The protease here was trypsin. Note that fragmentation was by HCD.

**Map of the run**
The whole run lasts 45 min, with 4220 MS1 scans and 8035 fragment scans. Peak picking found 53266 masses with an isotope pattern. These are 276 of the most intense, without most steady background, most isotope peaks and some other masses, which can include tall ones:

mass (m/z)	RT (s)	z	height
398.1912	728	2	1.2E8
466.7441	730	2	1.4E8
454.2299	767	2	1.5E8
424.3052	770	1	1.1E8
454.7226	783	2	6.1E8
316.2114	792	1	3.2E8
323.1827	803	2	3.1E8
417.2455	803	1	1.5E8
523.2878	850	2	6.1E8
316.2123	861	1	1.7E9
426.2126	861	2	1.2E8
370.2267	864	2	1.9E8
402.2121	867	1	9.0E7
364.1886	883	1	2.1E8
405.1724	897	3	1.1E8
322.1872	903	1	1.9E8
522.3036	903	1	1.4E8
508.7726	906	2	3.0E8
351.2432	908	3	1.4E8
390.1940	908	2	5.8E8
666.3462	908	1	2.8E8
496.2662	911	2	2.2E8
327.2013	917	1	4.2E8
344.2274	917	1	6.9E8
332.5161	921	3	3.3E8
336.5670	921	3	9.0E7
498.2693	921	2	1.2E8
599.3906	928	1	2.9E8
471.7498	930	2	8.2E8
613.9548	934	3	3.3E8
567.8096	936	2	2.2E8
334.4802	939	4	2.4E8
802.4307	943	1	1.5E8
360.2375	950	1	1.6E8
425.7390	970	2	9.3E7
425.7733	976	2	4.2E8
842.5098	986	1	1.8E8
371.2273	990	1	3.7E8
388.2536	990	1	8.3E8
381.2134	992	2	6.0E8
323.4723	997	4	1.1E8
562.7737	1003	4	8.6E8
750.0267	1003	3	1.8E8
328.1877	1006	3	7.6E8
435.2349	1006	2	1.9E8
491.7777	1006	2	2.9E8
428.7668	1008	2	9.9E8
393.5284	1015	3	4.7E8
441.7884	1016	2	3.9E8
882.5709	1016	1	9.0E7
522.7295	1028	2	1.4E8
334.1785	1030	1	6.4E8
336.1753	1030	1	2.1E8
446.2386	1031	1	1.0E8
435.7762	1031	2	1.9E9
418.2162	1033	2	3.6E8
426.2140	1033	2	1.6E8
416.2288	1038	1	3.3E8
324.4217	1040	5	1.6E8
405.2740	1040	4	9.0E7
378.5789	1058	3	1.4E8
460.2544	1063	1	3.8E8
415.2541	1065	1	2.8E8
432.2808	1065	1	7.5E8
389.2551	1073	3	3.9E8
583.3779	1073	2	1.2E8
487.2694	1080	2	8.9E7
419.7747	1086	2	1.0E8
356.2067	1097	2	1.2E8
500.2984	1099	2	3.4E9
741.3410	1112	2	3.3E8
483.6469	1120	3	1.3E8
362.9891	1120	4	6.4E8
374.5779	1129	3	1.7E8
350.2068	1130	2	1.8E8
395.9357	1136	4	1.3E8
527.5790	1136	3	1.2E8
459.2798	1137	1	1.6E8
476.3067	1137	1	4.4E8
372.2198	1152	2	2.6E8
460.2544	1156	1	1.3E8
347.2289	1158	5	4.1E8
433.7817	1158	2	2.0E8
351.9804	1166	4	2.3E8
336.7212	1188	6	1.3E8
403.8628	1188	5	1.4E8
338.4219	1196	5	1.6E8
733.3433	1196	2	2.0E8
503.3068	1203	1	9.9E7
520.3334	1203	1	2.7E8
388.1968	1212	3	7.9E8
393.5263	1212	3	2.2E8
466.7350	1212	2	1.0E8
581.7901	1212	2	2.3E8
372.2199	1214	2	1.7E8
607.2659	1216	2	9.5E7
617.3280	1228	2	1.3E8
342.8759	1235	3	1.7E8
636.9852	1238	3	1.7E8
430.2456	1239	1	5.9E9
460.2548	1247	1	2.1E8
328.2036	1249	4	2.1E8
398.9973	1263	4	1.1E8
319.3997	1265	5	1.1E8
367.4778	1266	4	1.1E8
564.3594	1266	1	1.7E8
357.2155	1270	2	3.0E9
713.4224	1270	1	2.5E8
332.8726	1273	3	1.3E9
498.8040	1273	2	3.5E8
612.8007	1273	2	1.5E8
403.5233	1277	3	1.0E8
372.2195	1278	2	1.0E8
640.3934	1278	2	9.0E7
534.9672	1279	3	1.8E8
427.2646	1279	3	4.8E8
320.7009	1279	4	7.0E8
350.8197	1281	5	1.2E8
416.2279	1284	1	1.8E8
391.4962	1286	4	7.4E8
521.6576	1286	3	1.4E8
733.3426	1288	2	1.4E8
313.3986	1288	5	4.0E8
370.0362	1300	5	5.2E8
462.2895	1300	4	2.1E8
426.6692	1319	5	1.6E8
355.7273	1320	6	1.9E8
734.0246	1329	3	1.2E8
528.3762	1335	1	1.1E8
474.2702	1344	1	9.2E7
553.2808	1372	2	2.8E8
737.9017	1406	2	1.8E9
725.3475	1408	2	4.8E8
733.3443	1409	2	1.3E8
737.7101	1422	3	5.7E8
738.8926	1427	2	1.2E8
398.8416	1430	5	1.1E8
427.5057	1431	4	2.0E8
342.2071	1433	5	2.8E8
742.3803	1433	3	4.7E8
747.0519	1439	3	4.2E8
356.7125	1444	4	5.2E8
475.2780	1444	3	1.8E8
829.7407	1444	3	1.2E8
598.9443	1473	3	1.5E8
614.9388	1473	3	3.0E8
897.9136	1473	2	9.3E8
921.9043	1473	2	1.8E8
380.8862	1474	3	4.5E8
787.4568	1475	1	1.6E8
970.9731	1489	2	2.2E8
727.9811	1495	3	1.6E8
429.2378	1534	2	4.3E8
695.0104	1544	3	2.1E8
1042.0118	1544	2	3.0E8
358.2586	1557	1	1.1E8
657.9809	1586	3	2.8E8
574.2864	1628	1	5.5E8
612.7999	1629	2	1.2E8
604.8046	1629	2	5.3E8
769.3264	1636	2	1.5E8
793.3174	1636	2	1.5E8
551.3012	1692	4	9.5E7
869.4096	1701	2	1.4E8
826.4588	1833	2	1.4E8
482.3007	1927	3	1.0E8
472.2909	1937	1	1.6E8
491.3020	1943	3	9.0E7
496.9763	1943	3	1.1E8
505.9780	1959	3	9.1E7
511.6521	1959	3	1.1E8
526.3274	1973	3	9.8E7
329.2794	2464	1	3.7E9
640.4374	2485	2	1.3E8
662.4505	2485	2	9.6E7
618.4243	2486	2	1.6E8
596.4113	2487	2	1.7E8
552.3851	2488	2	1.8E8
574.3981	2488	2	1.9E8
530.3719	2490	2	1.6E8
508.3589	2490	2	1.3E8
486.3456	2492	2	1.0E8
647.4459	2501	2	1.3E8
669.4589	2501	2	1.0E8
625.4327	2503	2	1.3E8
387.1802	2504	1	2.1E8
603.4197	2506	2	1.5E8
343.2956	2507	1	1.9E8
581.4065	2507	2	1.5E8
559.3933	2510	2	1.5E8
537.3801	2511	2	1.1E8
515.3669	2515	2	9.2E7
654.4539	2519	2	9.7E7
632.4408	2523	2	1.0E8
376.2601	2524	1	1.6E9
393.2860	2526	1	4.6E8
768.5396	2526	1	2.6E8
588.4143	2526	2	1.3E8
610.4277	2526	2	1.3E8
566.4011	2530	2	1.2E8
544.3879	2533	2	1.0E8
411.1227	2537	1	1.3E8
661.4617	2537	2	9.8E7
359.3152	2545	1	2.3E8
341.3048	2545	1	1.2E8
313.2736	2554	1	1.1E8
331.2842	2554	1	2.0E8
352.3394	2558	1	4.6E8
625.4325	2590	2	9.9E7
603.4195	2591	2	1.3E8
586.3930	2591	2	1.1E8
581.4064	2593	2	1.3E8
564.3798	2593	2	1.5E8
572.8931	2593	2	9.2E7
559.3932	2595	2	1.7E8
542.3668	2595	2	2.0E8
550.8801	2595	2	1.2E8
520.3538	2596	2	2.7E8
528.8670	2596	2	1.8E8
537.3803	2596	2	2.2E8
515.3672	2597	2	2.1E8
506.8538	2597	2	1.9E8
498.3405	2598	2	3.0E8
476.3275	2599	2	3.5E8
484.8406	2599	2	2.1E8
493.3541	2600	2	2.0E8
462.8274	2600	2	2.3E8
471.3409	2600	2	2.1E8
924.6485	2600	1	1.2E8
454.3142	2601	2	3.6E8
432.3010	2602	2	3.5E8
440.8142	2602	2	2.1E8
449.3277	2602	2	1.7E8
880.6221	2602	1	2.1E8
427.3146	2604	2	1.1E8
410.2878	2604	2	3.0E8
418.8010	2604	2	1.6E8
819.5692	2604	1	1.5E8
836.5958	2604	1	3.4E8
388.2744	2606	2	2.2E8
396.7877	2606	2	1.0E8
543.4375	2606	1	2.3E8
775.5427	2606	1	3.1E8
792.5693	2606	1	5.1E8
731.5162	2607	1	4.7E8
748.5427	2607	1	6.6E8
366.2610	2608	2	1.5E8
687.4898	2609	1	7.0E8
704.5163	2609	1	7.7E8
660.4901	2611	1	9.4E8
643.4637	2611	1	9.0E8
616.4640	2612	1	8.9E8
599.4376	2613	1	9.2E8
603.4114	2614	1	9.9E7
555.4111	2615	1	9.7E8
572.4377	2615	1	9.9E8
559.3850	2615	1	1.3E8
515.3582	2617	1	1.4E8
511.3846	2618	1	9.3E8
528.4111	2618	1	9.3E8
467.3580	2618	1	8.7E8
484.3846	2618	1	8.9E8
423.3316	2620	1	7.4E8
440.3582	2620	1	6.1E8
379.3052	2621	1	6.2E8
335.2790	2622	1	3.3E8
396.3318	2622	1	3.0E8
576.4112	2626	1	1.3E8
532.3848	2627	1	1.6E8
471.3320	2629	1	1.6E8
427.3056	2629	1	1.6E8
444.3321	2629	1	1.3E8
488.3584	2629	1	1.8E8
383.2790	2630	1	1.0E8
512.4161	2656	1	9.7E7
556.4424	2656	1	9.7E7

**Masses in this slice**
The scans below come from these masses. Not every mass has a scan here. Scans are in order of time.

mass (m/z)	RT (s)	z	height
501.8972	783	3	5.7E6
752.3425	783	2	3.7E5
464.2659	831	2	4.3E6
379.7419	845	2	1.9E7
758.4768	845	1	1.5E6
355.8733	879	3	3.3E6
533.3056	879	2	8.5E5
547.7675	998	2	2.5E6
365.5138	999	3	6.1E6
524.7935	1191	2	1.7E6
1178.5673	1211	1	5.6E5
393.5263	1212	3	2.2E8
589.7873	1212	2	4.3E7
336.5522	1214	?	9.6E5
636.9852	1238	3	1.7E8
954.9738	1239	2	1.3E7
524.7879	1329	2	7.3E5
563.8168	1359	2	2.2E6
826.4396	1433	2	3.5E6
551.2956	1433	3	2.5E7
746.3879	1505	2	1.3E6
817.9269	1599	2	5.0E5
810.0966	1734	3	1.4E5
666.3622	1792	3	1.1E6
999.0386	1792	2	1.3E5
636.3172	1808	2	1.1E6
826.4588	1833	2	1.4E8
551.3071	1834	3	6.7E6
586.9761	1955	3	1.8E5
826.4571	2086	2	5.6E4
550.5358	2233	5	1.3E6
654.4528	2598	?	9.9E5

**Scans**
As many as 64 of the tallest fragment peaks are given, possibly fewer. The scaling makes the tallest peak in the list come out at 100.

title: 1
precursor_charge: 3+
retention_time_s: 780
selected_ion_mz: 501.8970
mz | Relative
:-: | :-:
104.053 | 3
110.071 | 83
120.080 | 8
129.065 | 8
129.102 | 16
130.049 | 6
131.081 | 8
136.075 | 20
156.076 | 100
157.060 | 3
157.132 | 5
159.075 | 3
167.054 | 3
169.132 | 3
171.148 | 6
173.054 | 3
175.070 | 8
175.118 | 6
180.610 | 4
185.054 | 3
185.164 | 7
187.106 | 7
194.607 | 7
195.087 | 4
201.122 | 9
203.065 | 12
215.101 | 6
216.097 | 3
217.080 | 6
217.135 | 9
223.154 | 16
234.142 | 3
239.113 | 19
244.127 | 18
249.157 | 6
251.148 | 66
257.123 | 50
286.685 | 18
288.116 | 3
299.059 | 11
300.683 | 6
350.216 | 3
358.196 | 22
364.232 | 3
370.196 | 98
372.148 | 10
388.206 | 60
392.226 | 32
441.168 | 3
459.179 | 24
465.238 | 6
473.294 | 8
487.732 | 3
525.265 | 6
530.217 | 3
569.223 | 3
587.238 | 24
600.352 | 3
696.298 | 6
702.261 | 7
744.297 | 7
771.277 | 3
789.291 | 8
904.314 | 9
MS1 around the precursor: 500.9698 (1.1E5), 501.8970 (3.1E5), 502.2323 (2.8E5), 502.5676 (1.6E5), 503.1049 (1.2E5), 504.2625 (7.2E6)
Sequence: HLHIVDSDGASDTH
Chance of being right: 99%
Annotated peaks:
156.08,y1
257.12,y2
129.07,y2(2+)
372.15,y3
459.18,y4
530.22,y5
587.24,y6
702.26,y7
789.29,y8
904.31,y9
251.15,b2
388.21,b3
194.61,b3(2+)
600.35,b5
300.68,b5(2+)
358.20,b6(2+)
487.73,b9(2+)
239.11,y2-18
441.17,y4-18
569.22,y6-18
771.28,y8-18
370.20,b3-18
223.15,a2
131.08,int. AS-28
159.08,int. AS
173.05,int. DG
175.07,int. DS-28
185.05,int. DS-18
187.11,int. VD-28
203.07,int. DS
215.10,int. VD
216.10,int. GAS
217.08,int. DT
350.22,int. HIV
364.23,int. LHI
110.07,H immonium

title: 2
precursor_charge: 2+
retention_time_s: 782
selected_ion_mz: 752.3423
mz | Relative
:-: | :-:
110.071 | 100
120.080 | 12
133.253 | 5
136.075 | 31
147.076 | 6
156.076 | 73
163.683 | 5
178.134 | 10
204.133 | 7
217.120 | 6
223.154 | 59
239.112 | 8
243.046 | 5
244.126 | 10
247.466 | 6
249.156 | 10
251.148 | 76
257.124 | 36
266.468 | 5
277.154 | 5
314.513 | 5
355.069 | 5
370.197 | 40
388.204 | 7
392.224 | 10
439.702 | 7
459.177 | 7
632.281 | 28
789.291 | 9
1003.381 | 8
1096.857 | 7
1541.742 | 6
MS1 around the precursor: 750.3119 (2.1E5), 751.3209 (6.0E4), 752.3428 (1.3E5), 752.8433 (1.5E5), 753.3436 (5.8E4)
The same neutral mass as scan 1, in a different charge state and at about the same time. Shared peaks include that scan's b2, b3, y1, y2, y4 and y8.
Sequence: HLHIVDSDGASDTH
Chance of being right: 99%
Annotated peaks:
156.08,y1
257.12,y2
459.18,y4
789.29,y8
1003.38,y10
251.15,b2
388.20,b3
239.11,y2-18
370.20,b3-18
223.15,a2
110.07,H immonium

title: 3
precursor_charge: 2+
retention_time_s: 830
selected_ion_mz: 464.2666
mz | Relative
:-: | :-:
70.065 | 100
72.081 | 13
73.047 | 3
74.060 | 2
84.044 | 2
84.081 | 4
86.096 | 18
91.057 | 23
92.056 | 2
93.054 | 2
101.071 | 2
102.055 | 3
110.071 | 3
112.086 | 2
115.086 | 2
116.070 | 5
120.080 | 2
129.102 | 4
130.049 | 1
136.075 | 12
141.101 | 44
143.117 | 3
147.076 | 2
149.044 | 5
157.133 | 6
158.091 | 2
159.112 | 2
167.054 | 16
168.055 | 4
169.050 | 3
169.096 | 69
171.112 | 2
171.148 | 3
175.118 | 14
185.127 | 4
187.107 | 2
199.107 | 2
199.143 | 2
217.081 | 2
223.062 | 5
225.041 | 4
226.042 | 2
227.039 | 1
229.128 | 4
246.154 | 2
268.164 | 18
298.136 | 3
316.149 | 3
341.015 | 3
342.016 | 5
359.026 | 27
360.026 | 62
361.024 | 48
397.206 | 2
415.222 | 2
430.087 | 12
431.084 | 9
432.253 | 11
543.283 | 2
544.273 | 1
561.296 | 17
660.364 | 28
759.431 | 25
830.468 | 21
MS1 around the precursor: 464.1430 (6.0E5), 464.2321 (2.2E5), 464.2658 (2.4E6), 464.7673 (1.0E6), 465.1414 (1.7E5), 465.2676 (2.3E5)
Sequence: PAVVESVAR
Chance of being right: 99%
Annotated peaks:
175.12,y1
246.15,y2
432.25,y4
561.30,y5
660.36,y6
759.43,y7
830.47,y8
169.10,b2
268.16,b3
158.09,y1-17
229.13,y2-17
543.28,y5-18
544.27,y5-17
141.10,a2
143.12,int. AV-28
159.11,int. SV-28
171.11,int. AV
171.15,int. VV-28
187.11,int. SV
199.14,int. VV
217.08,int. ES
298.14,int. VES-18
316.15,int. VES
70.07,P immonium
72.08,V immonium
84.04,E-18 immonium
102.06,E immonium
112.09,R-17 immonium

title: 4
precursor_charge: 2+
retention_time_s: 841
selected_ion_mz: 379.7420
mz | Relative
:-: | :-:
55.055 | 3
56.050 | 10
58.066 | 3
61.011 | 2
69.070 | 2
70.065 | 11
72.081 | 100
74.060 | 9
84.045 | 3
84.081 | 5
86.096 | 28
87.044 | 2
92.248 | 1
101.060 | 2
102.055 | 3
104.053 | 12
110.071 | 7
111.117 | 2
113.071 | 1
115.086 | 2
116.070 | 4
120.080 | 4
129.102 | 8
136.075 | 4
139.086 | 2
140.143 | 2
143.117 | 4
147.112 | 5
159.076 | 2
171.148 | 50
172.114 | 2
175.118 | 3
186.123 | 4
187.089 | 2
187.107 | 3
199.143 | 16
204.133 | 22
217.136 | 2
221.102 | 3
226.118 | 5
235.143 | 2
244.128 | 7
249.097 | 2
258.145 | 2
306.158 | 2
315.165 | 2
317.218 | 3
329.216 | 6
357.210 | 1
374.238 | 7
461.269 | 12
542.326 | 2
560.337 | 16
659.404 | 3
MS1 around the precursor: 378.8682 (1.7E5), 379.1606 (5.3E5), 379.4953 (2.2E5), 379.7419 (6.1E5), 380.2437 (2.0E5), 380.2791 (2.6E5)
Sequence: VVVSGIGK
Chance of being right: 99%
Annotated peaks:
147.11,y1
204.13,y2
317.22,y3
374.24,y4
461.27,y5
560.34,y6
659.40,y7
199.14,b2
129.10,y1-18
186.12,y2-18
187.11,y2-17
357.21,y4-17
542.33,y6-18
171.15,a2
226.12,int. VSG-18
244.13,int. VSG
258.15,int. SGI
315.17,int. SGIG
72.08,V immonium
84.08,K-17 immonium
86.10,L/I immonium

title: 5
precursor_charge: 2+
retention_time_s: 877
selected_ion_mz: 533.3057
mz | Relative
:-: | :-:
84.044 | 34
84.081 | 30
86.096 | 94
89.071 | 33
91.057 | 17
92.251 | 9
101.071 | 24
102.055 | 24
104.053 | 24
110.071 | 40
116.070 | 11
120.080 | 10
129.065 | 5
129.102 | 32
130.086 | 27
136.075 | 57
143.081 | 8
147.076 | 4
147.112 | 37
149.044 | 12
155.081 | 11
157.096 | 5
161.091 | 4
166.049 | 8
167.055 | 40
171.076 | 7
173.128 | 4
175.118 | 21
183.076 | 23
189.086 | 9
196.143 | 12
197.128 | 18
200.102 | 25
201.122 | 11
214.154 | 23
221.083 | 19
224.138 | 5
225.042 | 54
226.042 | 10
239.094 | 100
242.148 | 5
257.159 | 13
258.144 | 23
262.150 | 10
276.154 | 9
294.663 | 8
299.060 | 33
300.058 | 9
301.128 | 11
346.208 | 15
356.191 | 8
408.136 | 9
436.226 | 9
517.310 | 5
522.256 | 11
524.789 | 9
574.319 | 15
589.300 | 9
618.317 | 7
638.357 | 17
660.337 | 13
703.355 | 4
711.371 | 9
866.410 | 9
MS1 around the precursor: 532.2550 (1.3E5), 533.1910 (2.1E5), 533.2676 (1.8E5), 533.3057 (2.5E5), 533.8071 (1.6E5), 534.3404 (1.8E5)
Sequence: QLLHNALEK
Chance of being right: 99%
Annotated peaks:
147.11,y1
276.15,y2
574.32,y5
711.37,y6
356.19,y6(2+)
242.15,b2
129.10,y1-18
130.09,y1-17
258.14,y2-18
224.14,b2-18
589.30,b5-17
294.66,b5-18(2+)
660.34,b6-17
101.07,a1
214.15,a2
524.79,precursor-17(2+)
436.23,int. LHNA
84.04,E-18 immonium
84.08,K-17 immonium
86.10,L/I immonium
102.06,E immonium
110.07,H immonium

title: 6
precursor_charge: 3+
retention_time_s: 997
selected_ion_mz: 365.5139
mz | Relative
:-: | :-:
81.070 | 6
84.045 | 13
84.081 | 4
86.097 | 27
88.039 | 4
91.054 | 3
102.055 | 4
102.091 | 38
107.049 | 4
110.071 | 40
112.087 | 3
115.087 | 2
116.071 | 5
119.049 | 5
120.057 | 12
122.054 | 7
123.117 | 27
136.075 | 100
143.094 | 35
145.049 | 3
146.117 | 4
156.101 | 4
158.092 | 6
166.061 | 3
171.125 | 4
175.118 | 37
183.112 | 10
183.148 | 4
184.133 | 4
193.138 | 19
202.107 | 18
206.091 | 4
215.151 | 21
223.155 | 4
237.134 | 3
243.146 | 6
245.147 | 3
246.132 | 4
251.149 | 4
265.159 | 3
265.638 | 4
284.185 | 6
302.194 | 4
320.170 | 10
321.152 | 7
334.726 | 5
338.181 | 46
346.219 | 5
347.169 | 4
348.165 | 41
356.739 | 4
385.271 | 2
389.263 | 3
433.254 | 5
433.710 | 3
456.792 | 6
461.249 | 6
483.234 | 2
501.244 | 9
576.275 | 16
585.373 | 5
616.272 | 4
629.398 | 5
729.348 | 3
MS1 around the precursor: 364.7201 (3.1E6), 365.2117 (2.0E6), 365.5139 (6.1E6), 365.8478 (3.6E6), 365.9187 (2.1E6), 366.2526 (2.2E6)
Sequence: EVHLDYYR
Chance of being right: 99%
Annotated peaks:
175.12,y1
338.18,y2
501.24,y3
616.27,y4
729.35,y5
433.71,y6(2+)
158.09,y1-17
320.17,y2-18
321.15,y2-17
483.23,y3-18
348.17,b3-18
461.25,b4-18
576.28,b5-18
102.06,a1
223.16,int. HL-28
237.13,int. VH
251.15,int. HL
84.05,E-18 immonium
86.10,L/I immonium
88.04,D immonium
110.07,H immonium
112.09,R-17 immonium
136.08,Y immonium

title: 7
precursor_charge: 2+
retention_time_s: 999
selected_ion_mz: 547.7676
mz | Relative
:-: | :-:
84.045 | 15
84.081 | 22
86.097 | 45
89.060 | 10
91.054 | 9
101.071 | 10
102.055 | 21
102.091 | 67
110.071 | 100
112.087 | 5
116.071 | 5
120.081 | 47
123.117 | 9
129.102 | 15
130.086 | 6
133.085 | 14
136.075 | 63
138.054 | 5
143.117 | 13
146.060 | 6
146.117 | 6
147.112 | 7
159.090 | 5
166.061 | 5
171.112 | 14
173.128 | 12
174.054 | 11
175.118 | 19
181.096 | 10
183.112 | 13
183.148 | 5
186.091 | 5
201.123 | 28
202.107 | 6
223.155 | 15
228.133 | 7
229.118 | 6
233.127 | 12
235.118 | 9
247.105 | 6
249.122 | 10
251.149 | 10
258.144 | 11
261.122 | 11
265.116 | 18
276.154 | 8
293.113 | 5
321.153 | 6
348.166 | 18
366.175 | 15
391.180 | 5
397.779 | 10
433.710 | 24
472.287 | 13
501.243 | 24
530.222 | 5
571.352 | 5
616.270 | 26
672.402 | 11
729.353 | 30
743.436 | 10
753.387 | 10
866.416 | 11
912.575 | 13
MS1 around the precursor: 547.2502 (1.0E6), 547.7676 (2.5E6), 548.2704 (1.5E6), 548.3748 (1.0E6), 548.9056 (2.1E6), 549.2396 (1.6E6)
Same neutral mass as scan 6, in a different charge state and at about the same time. The peaks in common include that scan's y1, y3, y4, y5 and y6(2+).
Sequence: EVHLDYYR
Chance of being right: 98%
Annotated peaks:
175.12,y1
501.24,y3
616.27,y4
729.35,y5
866.42,y6
433.71,y6(2+)
229.12,b2
366.18,b3
321.15,y2-17
348.17,b3-18
102.06,a1
201.12,a2
223.16,int. HL-28
251.15,int. HL
84.05,E-18 immonium
86.10,L/I immonium
110.07,H immonium
112.09,R-17 immonium
136.08,Y immonium

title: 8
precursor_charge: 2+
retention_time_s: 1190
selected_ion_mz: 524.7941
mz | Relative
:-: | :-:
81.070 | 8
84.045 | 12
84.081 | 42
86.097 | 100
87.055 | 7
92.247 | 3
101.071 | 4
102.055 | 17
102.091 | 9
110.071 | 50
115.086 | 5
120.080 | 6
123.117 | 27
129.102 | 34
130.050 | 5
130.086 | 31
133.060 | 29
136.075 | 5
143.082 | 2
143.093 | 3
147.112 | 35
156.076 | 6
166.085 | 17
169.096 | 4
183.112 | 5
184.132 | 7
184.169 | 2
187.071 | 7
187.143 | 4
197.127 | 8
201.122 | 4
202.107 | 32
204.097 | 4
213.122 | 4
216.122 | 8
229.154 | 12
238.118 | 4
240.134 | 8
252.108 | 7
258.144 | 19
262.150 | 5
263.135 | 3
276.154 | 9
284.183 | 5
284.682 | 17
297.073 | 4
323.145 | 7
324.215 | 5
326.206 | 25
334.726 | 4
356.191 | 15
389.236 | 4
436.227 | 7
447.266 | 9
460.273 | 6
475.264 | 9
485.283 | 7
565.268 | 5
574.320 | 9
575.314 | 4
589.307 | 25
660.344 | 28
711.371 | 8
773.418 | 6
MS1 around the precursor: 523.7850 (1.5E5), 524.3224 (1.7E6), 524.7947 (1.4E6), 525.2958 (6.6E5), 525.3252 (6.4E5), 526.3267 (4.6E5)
Relative to scan 5, this peptide measures about 17.02 Da lighter. Shared peaks include that scan's y1, y2, y5, y6 and y6(2+).
Sequence: (-17.03)-QLLHNALEK
Chance of being right: 99%
Annotated peaks:
147.11,y1
276.15,y2
389.24,y3
460.27,y4
574.32,y5
711.37,y6
356.19,y6(2+)
475.26,b4
589.31,b5
660.34,b6
773.42,b7
129.10,y1-18
130.09,y1-17
258.14,y2-18
84.05,a1
197.13,a2
447.27,a4
252.11,int. HN
323.15,int. HNA
436.23,int. LHNA
84.08,K-17 immonium
86.10,L/I immonium
87.06,N immonium
101.07,Q immonium
102.06,E immonium
110.07,H immonium

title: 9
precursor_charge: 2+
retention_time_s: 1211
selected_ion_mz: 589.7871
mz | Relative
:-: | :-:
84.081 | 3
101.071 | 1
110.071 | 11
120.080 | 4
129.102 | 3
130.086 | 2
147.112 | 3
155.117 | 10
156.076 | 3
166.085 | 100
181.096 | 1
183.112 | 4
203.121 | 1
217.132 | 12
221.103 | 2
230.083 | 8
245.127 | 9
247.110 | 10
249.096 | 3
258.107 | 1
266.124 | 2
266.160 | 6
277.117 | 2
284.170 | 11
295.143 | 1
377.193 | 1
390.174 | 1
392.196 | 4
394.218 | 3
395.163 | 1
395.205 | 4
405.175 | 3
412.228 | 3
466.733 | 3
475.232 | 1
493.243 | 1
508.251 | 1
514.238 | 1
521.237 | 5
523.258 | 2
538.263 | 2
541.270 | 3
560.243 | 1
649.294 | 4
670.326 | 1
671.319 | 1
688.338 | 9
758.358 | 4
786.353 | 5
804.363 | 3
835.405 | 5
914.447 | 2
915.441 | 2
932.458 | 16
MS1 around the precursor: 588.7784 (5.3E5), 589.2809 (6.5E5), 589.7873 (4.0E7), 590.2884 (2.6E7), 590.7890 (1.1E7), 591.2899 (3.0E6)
Sequence: VM(+15.99)PFFEQHK
Chance of being right: 99%
Annotated peaks:
147.11,y1
284.17,y2
412.23,y3
541.27,y4
688.34,y5
835.41,y6
932.46,y7
466.73,y7(2+)
247.11,b2
129.10,y1-18
130.09,y1-17
266.16,y2-18
394.22,y3-18
395.21,y3-17
523.26,y4-18
670.33,y5-18
914.45,y7-18
183.11,b2-64
392.20,int. PFF
395.16,int. EQH
405.18,int. FEQ
521.24,int. PFFE
649.29,int. PFFEQ
786.35,int. PFFEQH
84.08,K-17 immonium
101.07,Q immonium
110.07,H immonium
120.08,F immonium

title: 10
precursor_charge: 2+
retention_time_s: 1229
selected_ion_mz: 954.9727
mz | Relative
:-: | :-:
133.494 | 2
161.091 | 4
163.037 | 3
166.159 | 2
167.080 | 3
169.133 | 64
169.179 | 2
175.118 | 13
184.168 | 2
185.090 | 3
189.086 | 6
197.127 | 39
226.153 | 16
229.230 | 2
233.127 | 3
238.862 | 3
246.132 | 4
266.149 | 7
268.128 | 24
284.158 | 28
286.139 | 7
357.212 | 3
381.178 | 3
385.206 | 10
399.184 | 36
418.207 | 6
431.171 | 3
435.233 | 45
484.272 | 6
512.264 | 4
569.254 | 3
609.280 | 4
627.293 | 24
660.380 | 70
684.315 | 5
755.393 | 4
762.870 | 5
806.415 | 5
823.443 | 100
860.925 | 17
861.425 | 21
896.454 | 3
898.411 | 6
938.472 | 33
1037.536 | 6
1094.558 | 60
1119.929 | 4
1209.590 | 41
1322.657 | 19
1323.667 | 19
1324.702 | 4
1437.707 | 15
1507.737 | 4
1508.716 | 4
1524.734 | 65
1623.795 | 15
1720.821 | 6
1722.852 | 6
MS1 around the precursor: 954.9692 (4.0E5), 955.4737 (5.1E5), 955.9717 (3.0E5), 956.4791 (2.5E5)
Sequence: TSPVSDLDGVDYPKPYR
Chance of being right: 99%
Annotated peaks:
175.12,y1
435.23,y3
660.38,y5
823.44,y6
938.47,y7
1037.54,y8
1094.56,y9
1209.59,y10
1322.66,y11
1437.71,y12
1524.73,y13
762.87,y13(2+)
1623.80,y14
860.93,y15(2+)
189.09,b2
286.14,b3
385.21,b4
418.21,y3-17
806.42,y6-17
268.13,b3-18
569.25,b6-18
161.09,a2
357.21,a4
167.08,int. SP-18
169.13,int. PV-28
185.09,int. SP
197.13,int. PV
226.15,int. PK
266.15,int. SPV-18
284.16,int. SPV
399.18,int. PVSD
627.29,int. PVSDLD
861.43,y15(2+) M+1
1323.67,y11 M+1

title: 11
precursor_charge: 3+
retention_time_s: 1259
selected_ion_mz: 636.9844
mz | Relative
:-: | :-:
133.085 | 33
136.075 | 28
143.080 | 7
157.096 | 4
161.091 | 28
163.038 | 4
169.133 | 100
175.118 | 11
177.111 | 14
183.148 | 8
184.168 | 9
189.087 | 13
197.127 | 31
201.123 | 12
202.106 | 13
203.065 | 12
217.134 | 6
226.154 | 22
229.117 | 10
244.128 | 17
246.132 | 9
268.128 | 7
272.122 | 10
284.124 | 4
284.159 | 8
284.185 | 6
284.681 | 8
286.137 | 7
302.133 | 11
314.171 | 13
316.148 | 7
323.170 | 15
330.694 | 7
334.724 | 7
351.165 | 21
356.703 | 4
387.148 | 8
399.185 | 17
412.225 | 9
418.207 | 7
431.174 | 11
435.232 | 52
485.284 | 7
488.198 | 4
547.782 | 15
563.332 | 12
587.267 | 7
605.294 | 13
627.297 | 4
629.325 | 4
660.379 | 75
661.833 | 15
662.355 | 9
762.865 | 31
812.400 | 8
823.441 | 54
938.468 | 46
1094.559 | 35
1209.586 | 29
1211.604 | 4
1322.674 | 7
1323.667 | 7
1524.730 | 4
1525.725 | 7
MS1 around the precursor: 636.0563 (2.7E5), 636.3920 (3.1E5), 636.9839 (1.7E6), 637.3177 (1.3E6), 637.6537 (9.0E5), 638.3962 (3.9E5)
The same neutral mass as scan 10, in a different charge state and at about the same time. Recurring here: that scan's y5, y6, y7, y9, y10, y11, y13 and y13(2+).
Sequence: TSPVSDLDGVDYPKPYR
Chance of being right: 99%
Annotated peaks:
175.12,y1
435.23,y3
563.33,y4
660.38,y5
330.69,y5(2+)
823.44,y6
412.23,y6(2+)
938.47,y7
1094.56,y9
547.78,y9(2+)
1209.59,y10
605.29,y10(2+)
1322.67,y11
661.83,y11(2+)
1524.73,y13
762.87,y13(2+)
812.40,y14(2+)
189.09,b2
286.14,b3
587.27,b6
418.21,y3-17
268.13,b3-18
161.09,a2
157.10,int. GV
169.13,int. PV-28
197.13,int. PV
201.12,int. DL-28
203.07,int. SD
226.15,int. PK
229.12,int. DL
272.12,int. DGV
284.12,int. VSD-18
284.16,int. SPV
302.13,int. VSD
316.15,int. SDL
387.15,int. DGVD
399.19,int. PVSD
431.17,int. SDLD
627.30,int. PVSDLD
136.08,Y immonium
1323.67,y11 M+1
1525.73,y13 M+1

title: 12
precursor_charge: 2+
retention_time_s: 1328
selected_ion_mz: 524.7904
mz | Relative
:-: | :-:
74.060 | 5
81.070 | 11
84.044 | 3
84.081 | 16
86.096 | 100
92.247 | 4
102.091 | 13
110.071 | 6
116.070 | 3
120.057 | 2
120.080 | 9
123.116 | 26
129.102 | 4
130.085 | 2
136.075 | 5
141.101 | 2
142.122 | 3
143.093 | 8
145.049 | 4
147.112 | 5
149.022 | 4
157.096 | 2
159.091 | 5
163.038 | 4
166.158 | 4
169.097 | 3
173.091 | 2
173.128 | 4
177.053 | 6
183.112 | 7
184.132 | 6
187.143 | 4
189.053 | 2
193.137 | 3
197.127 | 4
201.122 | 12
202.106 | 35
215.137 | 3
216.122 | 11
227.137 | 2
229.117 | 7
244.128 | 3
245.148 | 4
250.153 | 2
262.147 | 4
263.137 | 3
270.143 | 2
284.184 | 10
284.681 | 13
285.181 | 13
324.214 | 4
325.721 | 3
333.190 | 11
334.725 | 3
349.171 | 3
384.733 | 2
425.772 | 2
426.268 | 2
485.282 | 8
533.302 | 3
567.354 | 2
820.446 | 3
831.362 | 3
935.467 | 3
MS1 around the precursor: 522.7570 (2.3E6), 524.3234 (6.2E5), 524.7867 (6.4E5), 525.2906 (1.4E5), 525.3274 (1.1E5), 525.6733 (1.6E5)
Sequence: IDTSVSLWK
Chance of being right: 90%
Annotated peaks:
147.11,y1
333.19,y2
533.30,y4
820.45,y7
935.47,y8
229.12,b2
129.10,y1-18
130.09,y1-17
201.12,a2
74.06,T immonium
84.08,K-17 immonium
86.10,L/I immonium
159.09,W immonium

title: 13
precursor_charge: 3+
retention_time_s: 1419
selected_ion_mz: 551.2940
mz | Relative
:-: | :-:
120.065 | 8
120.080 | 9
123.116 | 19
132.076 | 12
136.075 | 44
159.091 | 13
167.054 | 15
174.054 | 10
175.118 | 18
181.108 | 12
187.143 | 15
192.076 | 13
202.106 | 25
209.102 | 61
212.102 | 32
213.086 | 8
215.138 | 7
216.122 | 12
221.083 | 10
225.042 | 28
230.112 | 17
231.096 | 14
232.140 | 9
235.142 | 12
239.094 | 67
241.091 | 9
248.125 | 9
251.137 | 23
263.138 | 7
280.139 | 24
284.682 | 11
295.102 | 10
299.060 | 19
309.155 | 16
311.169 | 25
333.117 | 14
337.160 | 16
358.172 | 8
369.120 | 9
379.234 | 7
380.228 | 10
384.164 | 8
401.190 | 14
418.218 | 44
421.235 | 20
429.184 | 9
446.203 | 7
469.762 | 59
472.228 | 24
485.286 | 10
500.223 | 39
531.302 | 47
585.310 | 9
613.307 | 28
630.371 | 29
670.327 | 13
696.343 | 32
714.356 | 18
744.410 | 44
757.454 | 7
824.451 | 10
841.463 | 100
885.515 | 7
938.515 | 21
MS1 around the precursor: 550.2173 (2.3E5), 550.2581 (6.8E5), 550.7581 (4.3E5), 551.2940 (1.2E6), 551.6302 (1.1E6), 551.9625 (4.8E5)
Sequence: AHAGYLTPPNVIWGR
Chance of being right: 99%
Annotated peaks:
175.12,y1
232.14,y2
418.22,y3
531.30,y4
630.37,y5
744.41,y6
841.46,y7
421.24,y7(2+)
938.52,y8
469.76,y8(2+)
209.10,b2
280.14,b3
337.16,b4
500.22,b5
613.31,b6
714.36,b7
401.19,y3-17
696.34,b7-18
181.11,a2
472.23,a5
585.31,a6
187.14,int. LT-28
212.10,int. PN
215.14,int. LT
309.16,int. PPN
311.17,int. PNV
429.18,int. HAGY
136.08,Y immonium
159.09,W immonium

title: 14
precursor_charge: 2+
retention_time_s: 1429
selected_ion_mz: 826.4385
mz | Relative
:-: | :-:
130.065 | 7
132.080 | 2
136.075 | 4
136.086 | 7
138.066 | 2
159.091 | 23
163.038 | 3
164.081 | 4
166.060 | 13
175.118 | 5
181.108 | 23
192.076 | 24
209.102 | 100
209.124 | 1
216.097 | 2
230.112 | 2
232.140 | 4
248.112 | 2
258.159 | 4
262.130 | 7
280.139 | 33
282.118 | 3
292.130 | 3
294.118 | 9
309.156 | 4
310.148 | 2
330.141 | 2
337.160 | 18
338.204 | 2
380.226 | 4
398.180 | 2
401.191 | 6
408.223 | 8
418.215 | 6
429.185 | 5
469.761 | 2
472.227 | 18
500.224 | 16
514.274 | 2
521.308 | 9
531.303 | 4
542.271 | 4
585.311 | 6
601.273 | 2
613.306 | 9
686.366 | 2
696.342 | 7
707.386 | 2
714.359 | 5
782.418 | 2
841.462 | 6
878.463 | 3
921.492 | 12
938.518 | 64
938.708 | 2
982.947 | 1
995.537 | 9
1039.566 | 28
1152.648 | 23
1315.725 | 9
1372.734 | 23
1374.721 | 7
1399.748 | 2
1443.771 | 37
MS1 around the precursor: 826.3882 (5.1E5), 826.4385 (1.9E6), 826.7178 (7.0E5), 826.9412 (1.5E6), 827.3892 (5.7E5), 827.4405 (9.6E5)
The same neutral mass as scan 13, in a different charge state and at about the same time. Shared peaks include that scan's b7, y1, y2, y3, y4, y7, y8 and y8(2+).
Sequence: AHAGYLTPPNVIWGR
Chance of being right: 99%
Annotated peaks:
175.12,y1
232.14,y2
418.22,y3
531.30,y4
841.46,y7
938.52,y8
469.76,y8(2+)
1039.57,y9
1152.65,y10
1372.73,y12
1443.77,y13
209.10,b2
280.14,b3
337.16,b4
500.22,b5
613.31,b6
714.36,b7
401.19,y3-17
514.27,y4-17
921.49,y8-17
262.13,b3-18
696.34,b7-18
181.11,a2
472.23,a5
585.31,a6
292.13,int. AGY
309.16,int. PPN
408.22,int. PPNV
429.19,int. HAGY
521.31,int. PPNVI
707.39,int. PPNVIW
136.08,Y immonium
159.09,W immonium

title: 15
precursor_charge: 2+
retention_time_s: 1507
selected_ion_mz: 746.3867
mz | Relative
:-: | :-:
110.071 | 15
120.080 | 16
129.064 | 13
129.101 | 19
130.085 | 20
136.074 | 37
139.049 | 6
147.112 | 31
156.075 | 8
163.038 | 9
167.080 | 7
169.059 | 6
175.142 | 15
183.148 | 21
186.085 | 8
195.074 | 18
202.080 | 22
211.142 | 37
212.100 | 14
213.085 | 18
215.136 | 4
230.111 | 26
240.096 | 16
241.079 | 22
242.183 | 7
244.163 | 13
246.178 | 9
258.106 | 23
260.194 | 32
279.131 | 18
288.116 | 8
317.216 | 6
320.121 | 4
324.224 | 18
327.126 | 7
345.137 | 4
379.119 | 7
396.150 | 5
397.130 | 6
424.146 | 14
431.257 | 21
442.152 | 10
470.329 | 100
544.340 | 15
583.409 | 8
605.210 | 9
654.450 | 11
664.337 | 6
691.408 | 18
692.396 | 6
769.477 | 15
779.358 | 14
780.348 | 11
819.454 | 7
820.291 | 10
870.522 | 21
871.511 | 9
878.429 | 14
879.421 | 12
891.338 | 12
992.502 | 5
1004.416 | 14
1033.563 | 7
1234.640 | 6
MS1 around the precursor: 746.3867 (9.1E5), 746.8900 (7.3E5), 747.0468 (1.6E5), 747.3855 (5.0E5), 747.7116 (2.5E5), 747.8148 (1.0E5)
Sequence: QESNYTDALPLLK
Chance of being right: 99%
Annotated peaks:
147.11,y1
260.19,y2
470.33,y4
583.41,y5
654.45,y6
769.48,y7
870.52,y8
258.11,b2
345.14,b3
129.10,y1-18
130.09,y1-17
242.18,y2-18
240.10,b2-18
241.08,b2-17
327.13,b3-18
442.15,b4-17
605.21,b5-17
891.34,b8-18
1004.42,b9-18
230.11,a2
183.15,int. LP-28
202.08,int. SN
211.14,int. LP
288.12,int. TDA
324.22,int. LPL
136.07,Y immonium

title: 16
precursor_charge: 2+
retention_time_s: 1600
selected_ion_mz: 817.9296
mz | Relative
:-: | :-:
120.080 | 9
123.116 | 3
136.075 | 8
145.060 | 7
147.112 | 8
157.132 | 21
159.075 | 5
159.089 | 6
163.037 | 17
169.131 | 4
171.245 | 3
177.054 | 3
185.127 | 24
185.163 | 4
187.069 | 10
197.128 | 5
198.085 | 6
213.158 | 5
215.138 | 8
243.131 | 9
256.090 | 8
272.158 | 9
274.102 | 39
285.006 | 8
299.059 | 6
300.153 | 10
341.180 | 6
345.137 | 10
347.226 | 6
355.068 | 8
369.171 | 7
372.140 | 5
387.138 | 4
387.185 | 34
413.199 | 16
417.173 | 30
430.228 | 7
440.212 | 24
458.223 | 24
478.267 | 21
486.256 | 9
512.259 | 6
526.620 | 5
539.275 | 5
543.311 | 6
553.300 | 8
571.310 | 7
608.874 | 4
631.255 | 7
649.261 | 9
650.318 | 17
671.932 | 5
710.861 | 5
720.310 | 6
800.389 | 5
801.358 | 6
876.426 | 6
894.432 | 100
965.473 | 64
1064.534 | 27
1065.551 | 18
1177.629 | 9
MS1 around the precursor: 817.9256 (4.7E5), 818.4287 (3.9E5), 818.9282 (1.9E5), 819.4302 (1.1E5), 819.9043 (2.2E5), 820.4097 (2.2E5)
Sequence: LASGELVAPFGDMTVK
Chance of being right: 99%
Annotated peaks:
147.11,y1
347.23,y3
478.27,y4
650.32,y6
894.43,y8
965.47,y9
1064.53,y10
1177.63,y11
185.13,b2
272.16,b3
458.22,b5
571.31,b6
876.43,y8-18
440.21,b5-18
553.30,b6-18
157.13,a2
430.23,a5
543.31,a6
145.06,int. SG
159.08,int. AS
185.16,int. LV-28
187.07,int. GE
213.16,int. LV
215.14,int. EL-28
243.13,int. EL
256.09,int. SGE-18
274.10,int. SGE
300.15,int. GEL
345.14,int. ASGE
387.19,int. SGEL
417.17,int. PFGD
649.26,int. PFGDMT
120.08,F immonium

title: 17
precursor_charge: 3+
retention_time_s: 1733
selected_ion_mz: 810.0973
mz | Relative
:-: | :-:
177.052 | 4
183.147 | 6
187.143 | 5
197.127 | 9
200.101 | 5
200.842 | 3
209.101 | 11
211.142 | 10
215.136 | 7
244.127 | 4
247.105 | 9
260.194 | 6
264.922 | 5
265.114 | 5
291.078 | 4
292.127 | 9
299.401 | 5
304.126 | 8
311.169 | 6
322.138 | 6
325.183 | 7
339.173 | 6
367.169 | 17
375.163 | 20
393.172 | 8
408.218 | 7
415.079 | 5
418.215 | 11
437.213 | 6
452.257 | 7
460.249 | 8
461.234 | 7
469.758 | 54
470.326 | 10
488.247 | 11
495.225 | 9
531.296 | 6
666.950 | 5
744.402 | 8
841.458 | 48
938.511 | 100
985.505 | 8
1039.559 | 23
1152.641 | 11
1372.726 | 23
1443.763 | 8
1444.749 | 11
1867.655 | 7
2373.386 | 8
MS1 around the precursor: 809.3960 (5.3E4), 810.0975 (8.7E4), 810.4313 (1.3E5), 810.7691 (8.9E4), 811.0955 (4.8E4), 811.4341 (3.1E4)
Relative to scan 14, the neutral mass is about 776.41 Da heavier. The peaks in common include that scan's y4, y7, y8, y8(2+), y9, y10, y12 and y13. Shifted by that mass: scan 14's b2 to 985.51 (b10 here).
Sequence: AGYTLISAAHAGYLTPPNVIWGR
Chance of being right: 99%
Annotated peaks:
418.22,y3
531.30,y4
744.40,y6
841.46,y7
938.51,y8
469.76,y8(2+)
1039.56,y9
1152.64,y10
1372.73,y12
1443.76,y13
292.13,b3
393.17,b4
985.51,b10
375.16,b4-18
488.25,b5-18
187.14,int. TL-28
197.13,int. TL-18
209.10,int. AH
215.14,int. TL
247.11,int. YT-18
265.11,int. YT
304.13,int. GYT-18
311.17,int. PNV
322.14,int. GYT
367.17,int. SAAH
408.22,int. PPNV

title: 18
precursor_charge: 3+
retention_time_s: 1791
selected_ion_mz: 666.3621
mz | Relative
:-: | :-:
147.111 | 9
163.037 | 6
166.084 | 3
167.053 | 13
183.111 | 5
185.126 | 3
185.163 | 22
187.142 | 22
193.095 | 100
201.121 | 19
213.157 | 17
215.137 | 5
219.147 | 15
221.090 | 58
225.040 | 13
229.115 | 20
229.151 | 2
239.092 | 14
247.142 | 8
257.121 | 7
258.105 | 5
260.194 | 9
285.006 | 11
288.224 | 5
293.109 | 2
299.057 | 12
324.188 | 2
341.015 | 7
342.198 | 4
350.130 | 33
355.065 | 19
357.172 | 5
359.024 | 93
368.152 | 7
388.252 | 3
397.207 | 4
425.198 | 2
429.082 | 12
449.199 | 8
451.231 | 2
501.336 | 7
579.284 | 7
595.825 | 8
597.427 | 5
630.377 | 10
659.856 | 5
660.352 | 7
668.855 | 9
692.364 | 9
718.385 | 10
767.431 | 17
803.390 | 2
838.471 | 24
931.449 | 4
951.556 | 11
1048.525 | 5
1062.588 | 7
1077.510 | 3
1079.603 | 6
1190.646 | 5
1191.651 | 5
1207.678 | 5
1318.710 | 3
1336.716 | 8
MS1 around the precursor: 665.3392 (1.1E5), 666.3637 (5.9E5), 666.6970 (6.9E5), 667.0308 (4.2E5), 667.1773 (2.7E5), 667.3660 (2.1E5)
Sequence: GYEVIVEQQIAHELQLK
Chance of being right: 99%
Annotated peaks:
147.11,y1
260.19,y2
388.25,y3
501.34,y4
630.38,y5
767.43,y6
838.47,y7
951.56,y8
1079.60,y9
1207.68,y10
1336.72,y11
668.86,y11(2+)
718.39,y12(2+)
221.09,b2
350.13,b3
449.20,b4
1062.59,y9-17
1190.65,y10-17
595.83,y10-17(2+)
1318.71,y11-18
659.86,y11-18(2+)
193.10,a2
660.35,precursor-18(3+)
185.13,int. IA
185.16,int. VI-28
201.12,int. EV-28
213.16,int. VI
229.12,int. EV
257.12,int. QQ
258.11,int. EQ
293.11,int. YE
324.19,int. EVI-18
342.20,int. EVI
357.17,int. VEQ
1191.65,y10-17 M+1

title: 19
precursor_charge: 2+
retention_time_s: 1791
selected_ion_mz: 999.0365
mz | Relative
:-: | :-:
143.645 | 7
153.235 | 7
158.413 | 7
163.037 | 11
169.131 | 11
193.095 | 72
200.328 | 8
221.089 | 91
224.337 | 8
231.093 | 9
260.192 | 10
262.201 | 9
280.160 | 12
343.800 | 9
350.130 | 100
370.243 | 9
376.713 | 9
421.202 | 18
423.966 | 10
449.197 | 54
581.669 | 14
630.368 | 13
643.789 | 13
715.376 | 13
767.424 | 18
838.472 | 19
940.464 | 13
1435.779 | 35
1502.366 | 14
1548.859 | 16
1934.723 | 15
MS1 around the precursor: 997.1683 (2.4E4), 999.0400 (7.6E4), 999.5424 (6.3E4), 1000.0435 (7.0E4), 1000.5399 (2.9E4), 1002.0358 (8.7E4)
The same neutral mass as scan 18, at another charge and at about the same time. Shared peaks include scan 18's b2, b3, b4, y2, y5, y6 and y7.
Sequence: GYEVIVEQQIAHELQLK
Chance of being right: 90%
Annotated peaks:
260.19,y2
630.37,y5
767.42,y6
838.47,y7
1435.78,y12
1548.86,y13
221.09,b2
350.13,b3
449.20,b4
370.24,y3-18
193.10,a2
421.20,a4

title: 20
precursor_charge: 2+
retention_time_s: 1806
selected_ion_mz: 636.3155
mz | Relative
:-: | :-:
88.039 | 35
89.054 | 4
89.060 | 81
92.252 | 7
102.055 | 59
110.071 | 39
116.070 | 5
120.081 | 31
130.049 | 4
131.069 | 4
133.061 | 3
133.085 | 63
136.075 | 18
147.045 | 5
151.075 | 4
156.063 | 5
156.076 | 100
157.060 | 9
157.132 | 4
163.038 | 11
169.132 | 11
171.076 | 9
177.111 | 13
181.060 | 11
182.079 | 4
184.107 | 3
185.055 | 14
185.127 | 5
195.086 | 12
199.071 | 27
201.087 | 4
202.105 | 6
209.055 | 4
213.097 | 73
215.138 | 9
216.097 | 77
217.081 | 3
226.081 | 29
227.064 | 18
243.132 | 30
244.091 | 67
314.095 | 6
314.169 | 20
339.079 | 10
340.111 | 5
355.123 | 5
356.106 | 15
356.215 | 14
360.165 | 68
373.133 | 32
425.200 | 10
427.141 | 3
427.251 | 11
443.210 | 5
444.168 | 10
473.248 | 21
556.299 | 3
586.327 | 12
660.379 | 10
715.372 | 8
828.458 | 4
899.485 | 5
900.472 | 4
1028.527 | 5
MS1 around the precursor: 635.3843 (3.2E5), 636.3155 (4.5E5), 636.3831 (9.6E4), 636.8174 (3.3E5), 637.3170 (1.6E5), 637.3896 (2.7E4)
Sequence: NEEALELLFGH
Chance of being right: 99%
Annotated peaks:
156.08,y1
213.10,y2
360.17,y3
473.25,y4
586.33,y5
715.37,y6
828.46,y7
899.49,y8
1028.53,y9
244.09,b2
373.13,b3
444.17,b4
195.09,y2-18
226.08,b2-18
227.06,b2-17
355.12,b3-18
356.11,b3-17
427.14,b4-17
216.10,a2
157.13,int. AL-28
185.13,int. AL
201.09,int. EA
215.14,int. LE-28
243.13,int. LE
314.17,int. EAL
356.22,int. LEL
427.25,int. ALEL
443.21,int. EEAL
102.06,E immonium
110.07,H immonium
120.08,F immonium

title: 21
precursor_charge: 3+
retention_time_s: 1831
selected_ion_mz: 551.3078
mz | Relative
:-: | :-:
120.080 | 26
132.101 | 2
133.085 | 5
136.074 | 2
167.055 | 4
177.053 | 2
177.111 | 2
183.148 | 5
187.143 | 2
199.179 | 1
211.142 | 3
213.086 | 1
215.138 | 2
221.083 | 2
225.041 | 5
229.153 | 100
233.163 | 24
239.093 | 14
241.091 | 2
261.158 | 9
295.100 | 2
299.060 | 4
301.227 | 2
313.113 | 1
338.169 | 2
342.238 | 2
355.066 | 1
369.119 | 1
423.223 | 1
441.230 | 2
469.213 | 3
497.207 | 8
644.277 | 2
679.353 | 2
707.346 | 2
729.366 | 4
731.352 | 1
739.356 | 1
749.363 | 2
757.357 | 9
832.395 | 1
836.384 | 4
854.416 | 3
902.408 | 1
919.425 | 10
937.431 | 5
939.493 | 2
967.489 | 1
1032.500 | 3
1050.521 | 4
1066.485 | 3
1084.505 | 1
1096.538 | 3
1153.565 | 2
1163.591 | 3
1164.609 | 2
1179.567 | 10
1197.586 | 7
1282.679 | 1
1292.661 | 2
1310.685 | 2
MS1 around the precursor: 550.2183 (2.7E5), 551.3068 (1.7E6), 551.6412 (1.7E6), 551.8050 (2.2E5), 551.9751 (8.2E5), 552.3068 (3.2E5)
Sequence: LFSTGNHPIETLLPL
Chance of being right: 99%
Annotated peaks:
132.10,y1
229.15,y2
342.24,y3
261.16,b2
757.36,b7
854.42,b8
967.49,b9
1096.54,b10
1197.59,b11
1310.69,b12
211.14,y2-18
739.36,b7-18
1179.57,b11-18
1292.66,b12-18
233.16,a2
729.37,a7
1282.68,a12
187.14,int. TL-28
215.14,int. TL
441.23,int. PIET
120.08,F immonium

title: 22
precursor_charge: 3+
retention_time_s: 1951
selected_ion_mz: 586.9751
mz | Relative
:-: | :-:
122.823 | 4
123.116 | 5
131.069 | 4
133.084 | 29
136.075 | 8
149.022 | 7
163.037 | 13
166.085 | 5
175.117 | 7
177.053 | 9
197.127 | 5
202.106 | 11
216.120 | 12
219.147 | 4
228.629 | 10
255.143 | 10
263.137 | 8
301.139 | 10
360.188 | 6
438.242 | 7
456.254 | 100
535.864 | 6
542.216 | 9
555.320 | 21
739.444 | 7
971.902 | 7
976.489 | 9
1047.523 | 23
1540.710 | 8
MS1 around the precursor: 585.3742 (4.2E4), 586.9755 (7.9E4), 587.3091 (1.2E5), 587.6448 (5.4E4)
Sequence: none found

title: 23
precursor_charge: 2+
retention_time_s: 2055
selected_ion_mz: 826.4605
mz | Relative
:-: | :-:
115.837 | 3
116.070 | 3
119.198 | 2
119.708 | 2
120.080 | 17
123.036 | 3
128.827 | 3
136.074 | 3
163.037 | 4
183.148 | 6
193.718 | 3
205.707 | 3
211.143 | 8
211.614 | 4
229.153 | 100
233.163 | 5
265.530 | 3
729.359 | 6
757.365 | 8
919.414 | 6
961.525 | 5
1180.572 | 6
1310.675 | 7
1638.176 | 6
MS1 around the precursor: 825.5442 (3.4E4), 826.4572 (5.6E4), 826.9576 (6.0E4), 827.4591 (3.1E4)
The same neutral mass as scan 21, in a different charge state, but 4 min later. Shared peaks include that scan's b7, b12 and y2.
Sequence: LFSTGNHPIETLLPL
Chance of being right: 60%
Annotated peaks:
229.15,y2
757.37,b7
1310.68,b12
211.14,y2-18
1180.57,b11-17
233.16,a2
120.08,F immonium

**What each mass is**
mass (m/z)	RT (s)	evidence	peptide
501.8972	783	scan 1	HLHIVDSDGASDTH
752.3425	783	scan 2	HLHIVDSDGASDTH
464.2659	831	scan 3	PAVVESVAR
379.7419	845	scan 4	VVVSGIGK
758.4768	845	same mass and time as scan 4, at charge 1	VVVSGIGK
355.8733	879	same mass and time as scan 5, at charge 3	QLLHNALEK
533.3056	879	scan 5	QLLHNALEK
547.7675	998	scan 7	EVHLDYYR
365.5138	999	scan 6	EVHLDYYR
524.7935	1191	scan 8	(-17.03)-QLLHNALEK
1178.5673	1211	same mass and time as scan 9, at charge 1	VM(+15.99)PFFEQHK
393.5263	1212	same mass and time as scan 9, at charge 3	VM(+15.99)PFFEQHK
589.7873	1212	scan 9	VM(+15.99)PFFEQHK
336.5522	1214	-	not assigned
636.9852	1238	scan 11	TSPVSDLDGVDYPKPYR
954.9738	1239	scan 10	TSPVSDLDGVDYPKPYR
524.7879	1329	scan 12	IDTSVSLWK
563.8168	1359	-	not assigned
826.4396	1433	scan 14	AHAGYLTPPNVIWGR
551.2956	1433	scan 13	AHAGYLTPPNVIWGR
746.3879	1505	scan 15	QESNYTDALPLLK
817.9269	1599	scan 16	LASGELVAPFGDMTVK
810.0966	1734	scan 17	AGYTLISAAHAGYLTPPNVIWGR
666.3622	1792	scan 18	GYEVIVEQQIAHELQLK
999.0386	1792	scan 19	GYEVIVEQQIAHELQLK
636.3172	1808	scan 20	NEEALELLFGH
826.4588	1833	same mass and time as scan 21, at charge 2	LFSTGNHPIETLLPL
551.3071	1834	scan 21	LFSTGNHPIETLLPL
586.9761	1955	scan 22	not assigned
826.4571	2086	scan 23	LFSTGNHPIETLLPL (uncertain)
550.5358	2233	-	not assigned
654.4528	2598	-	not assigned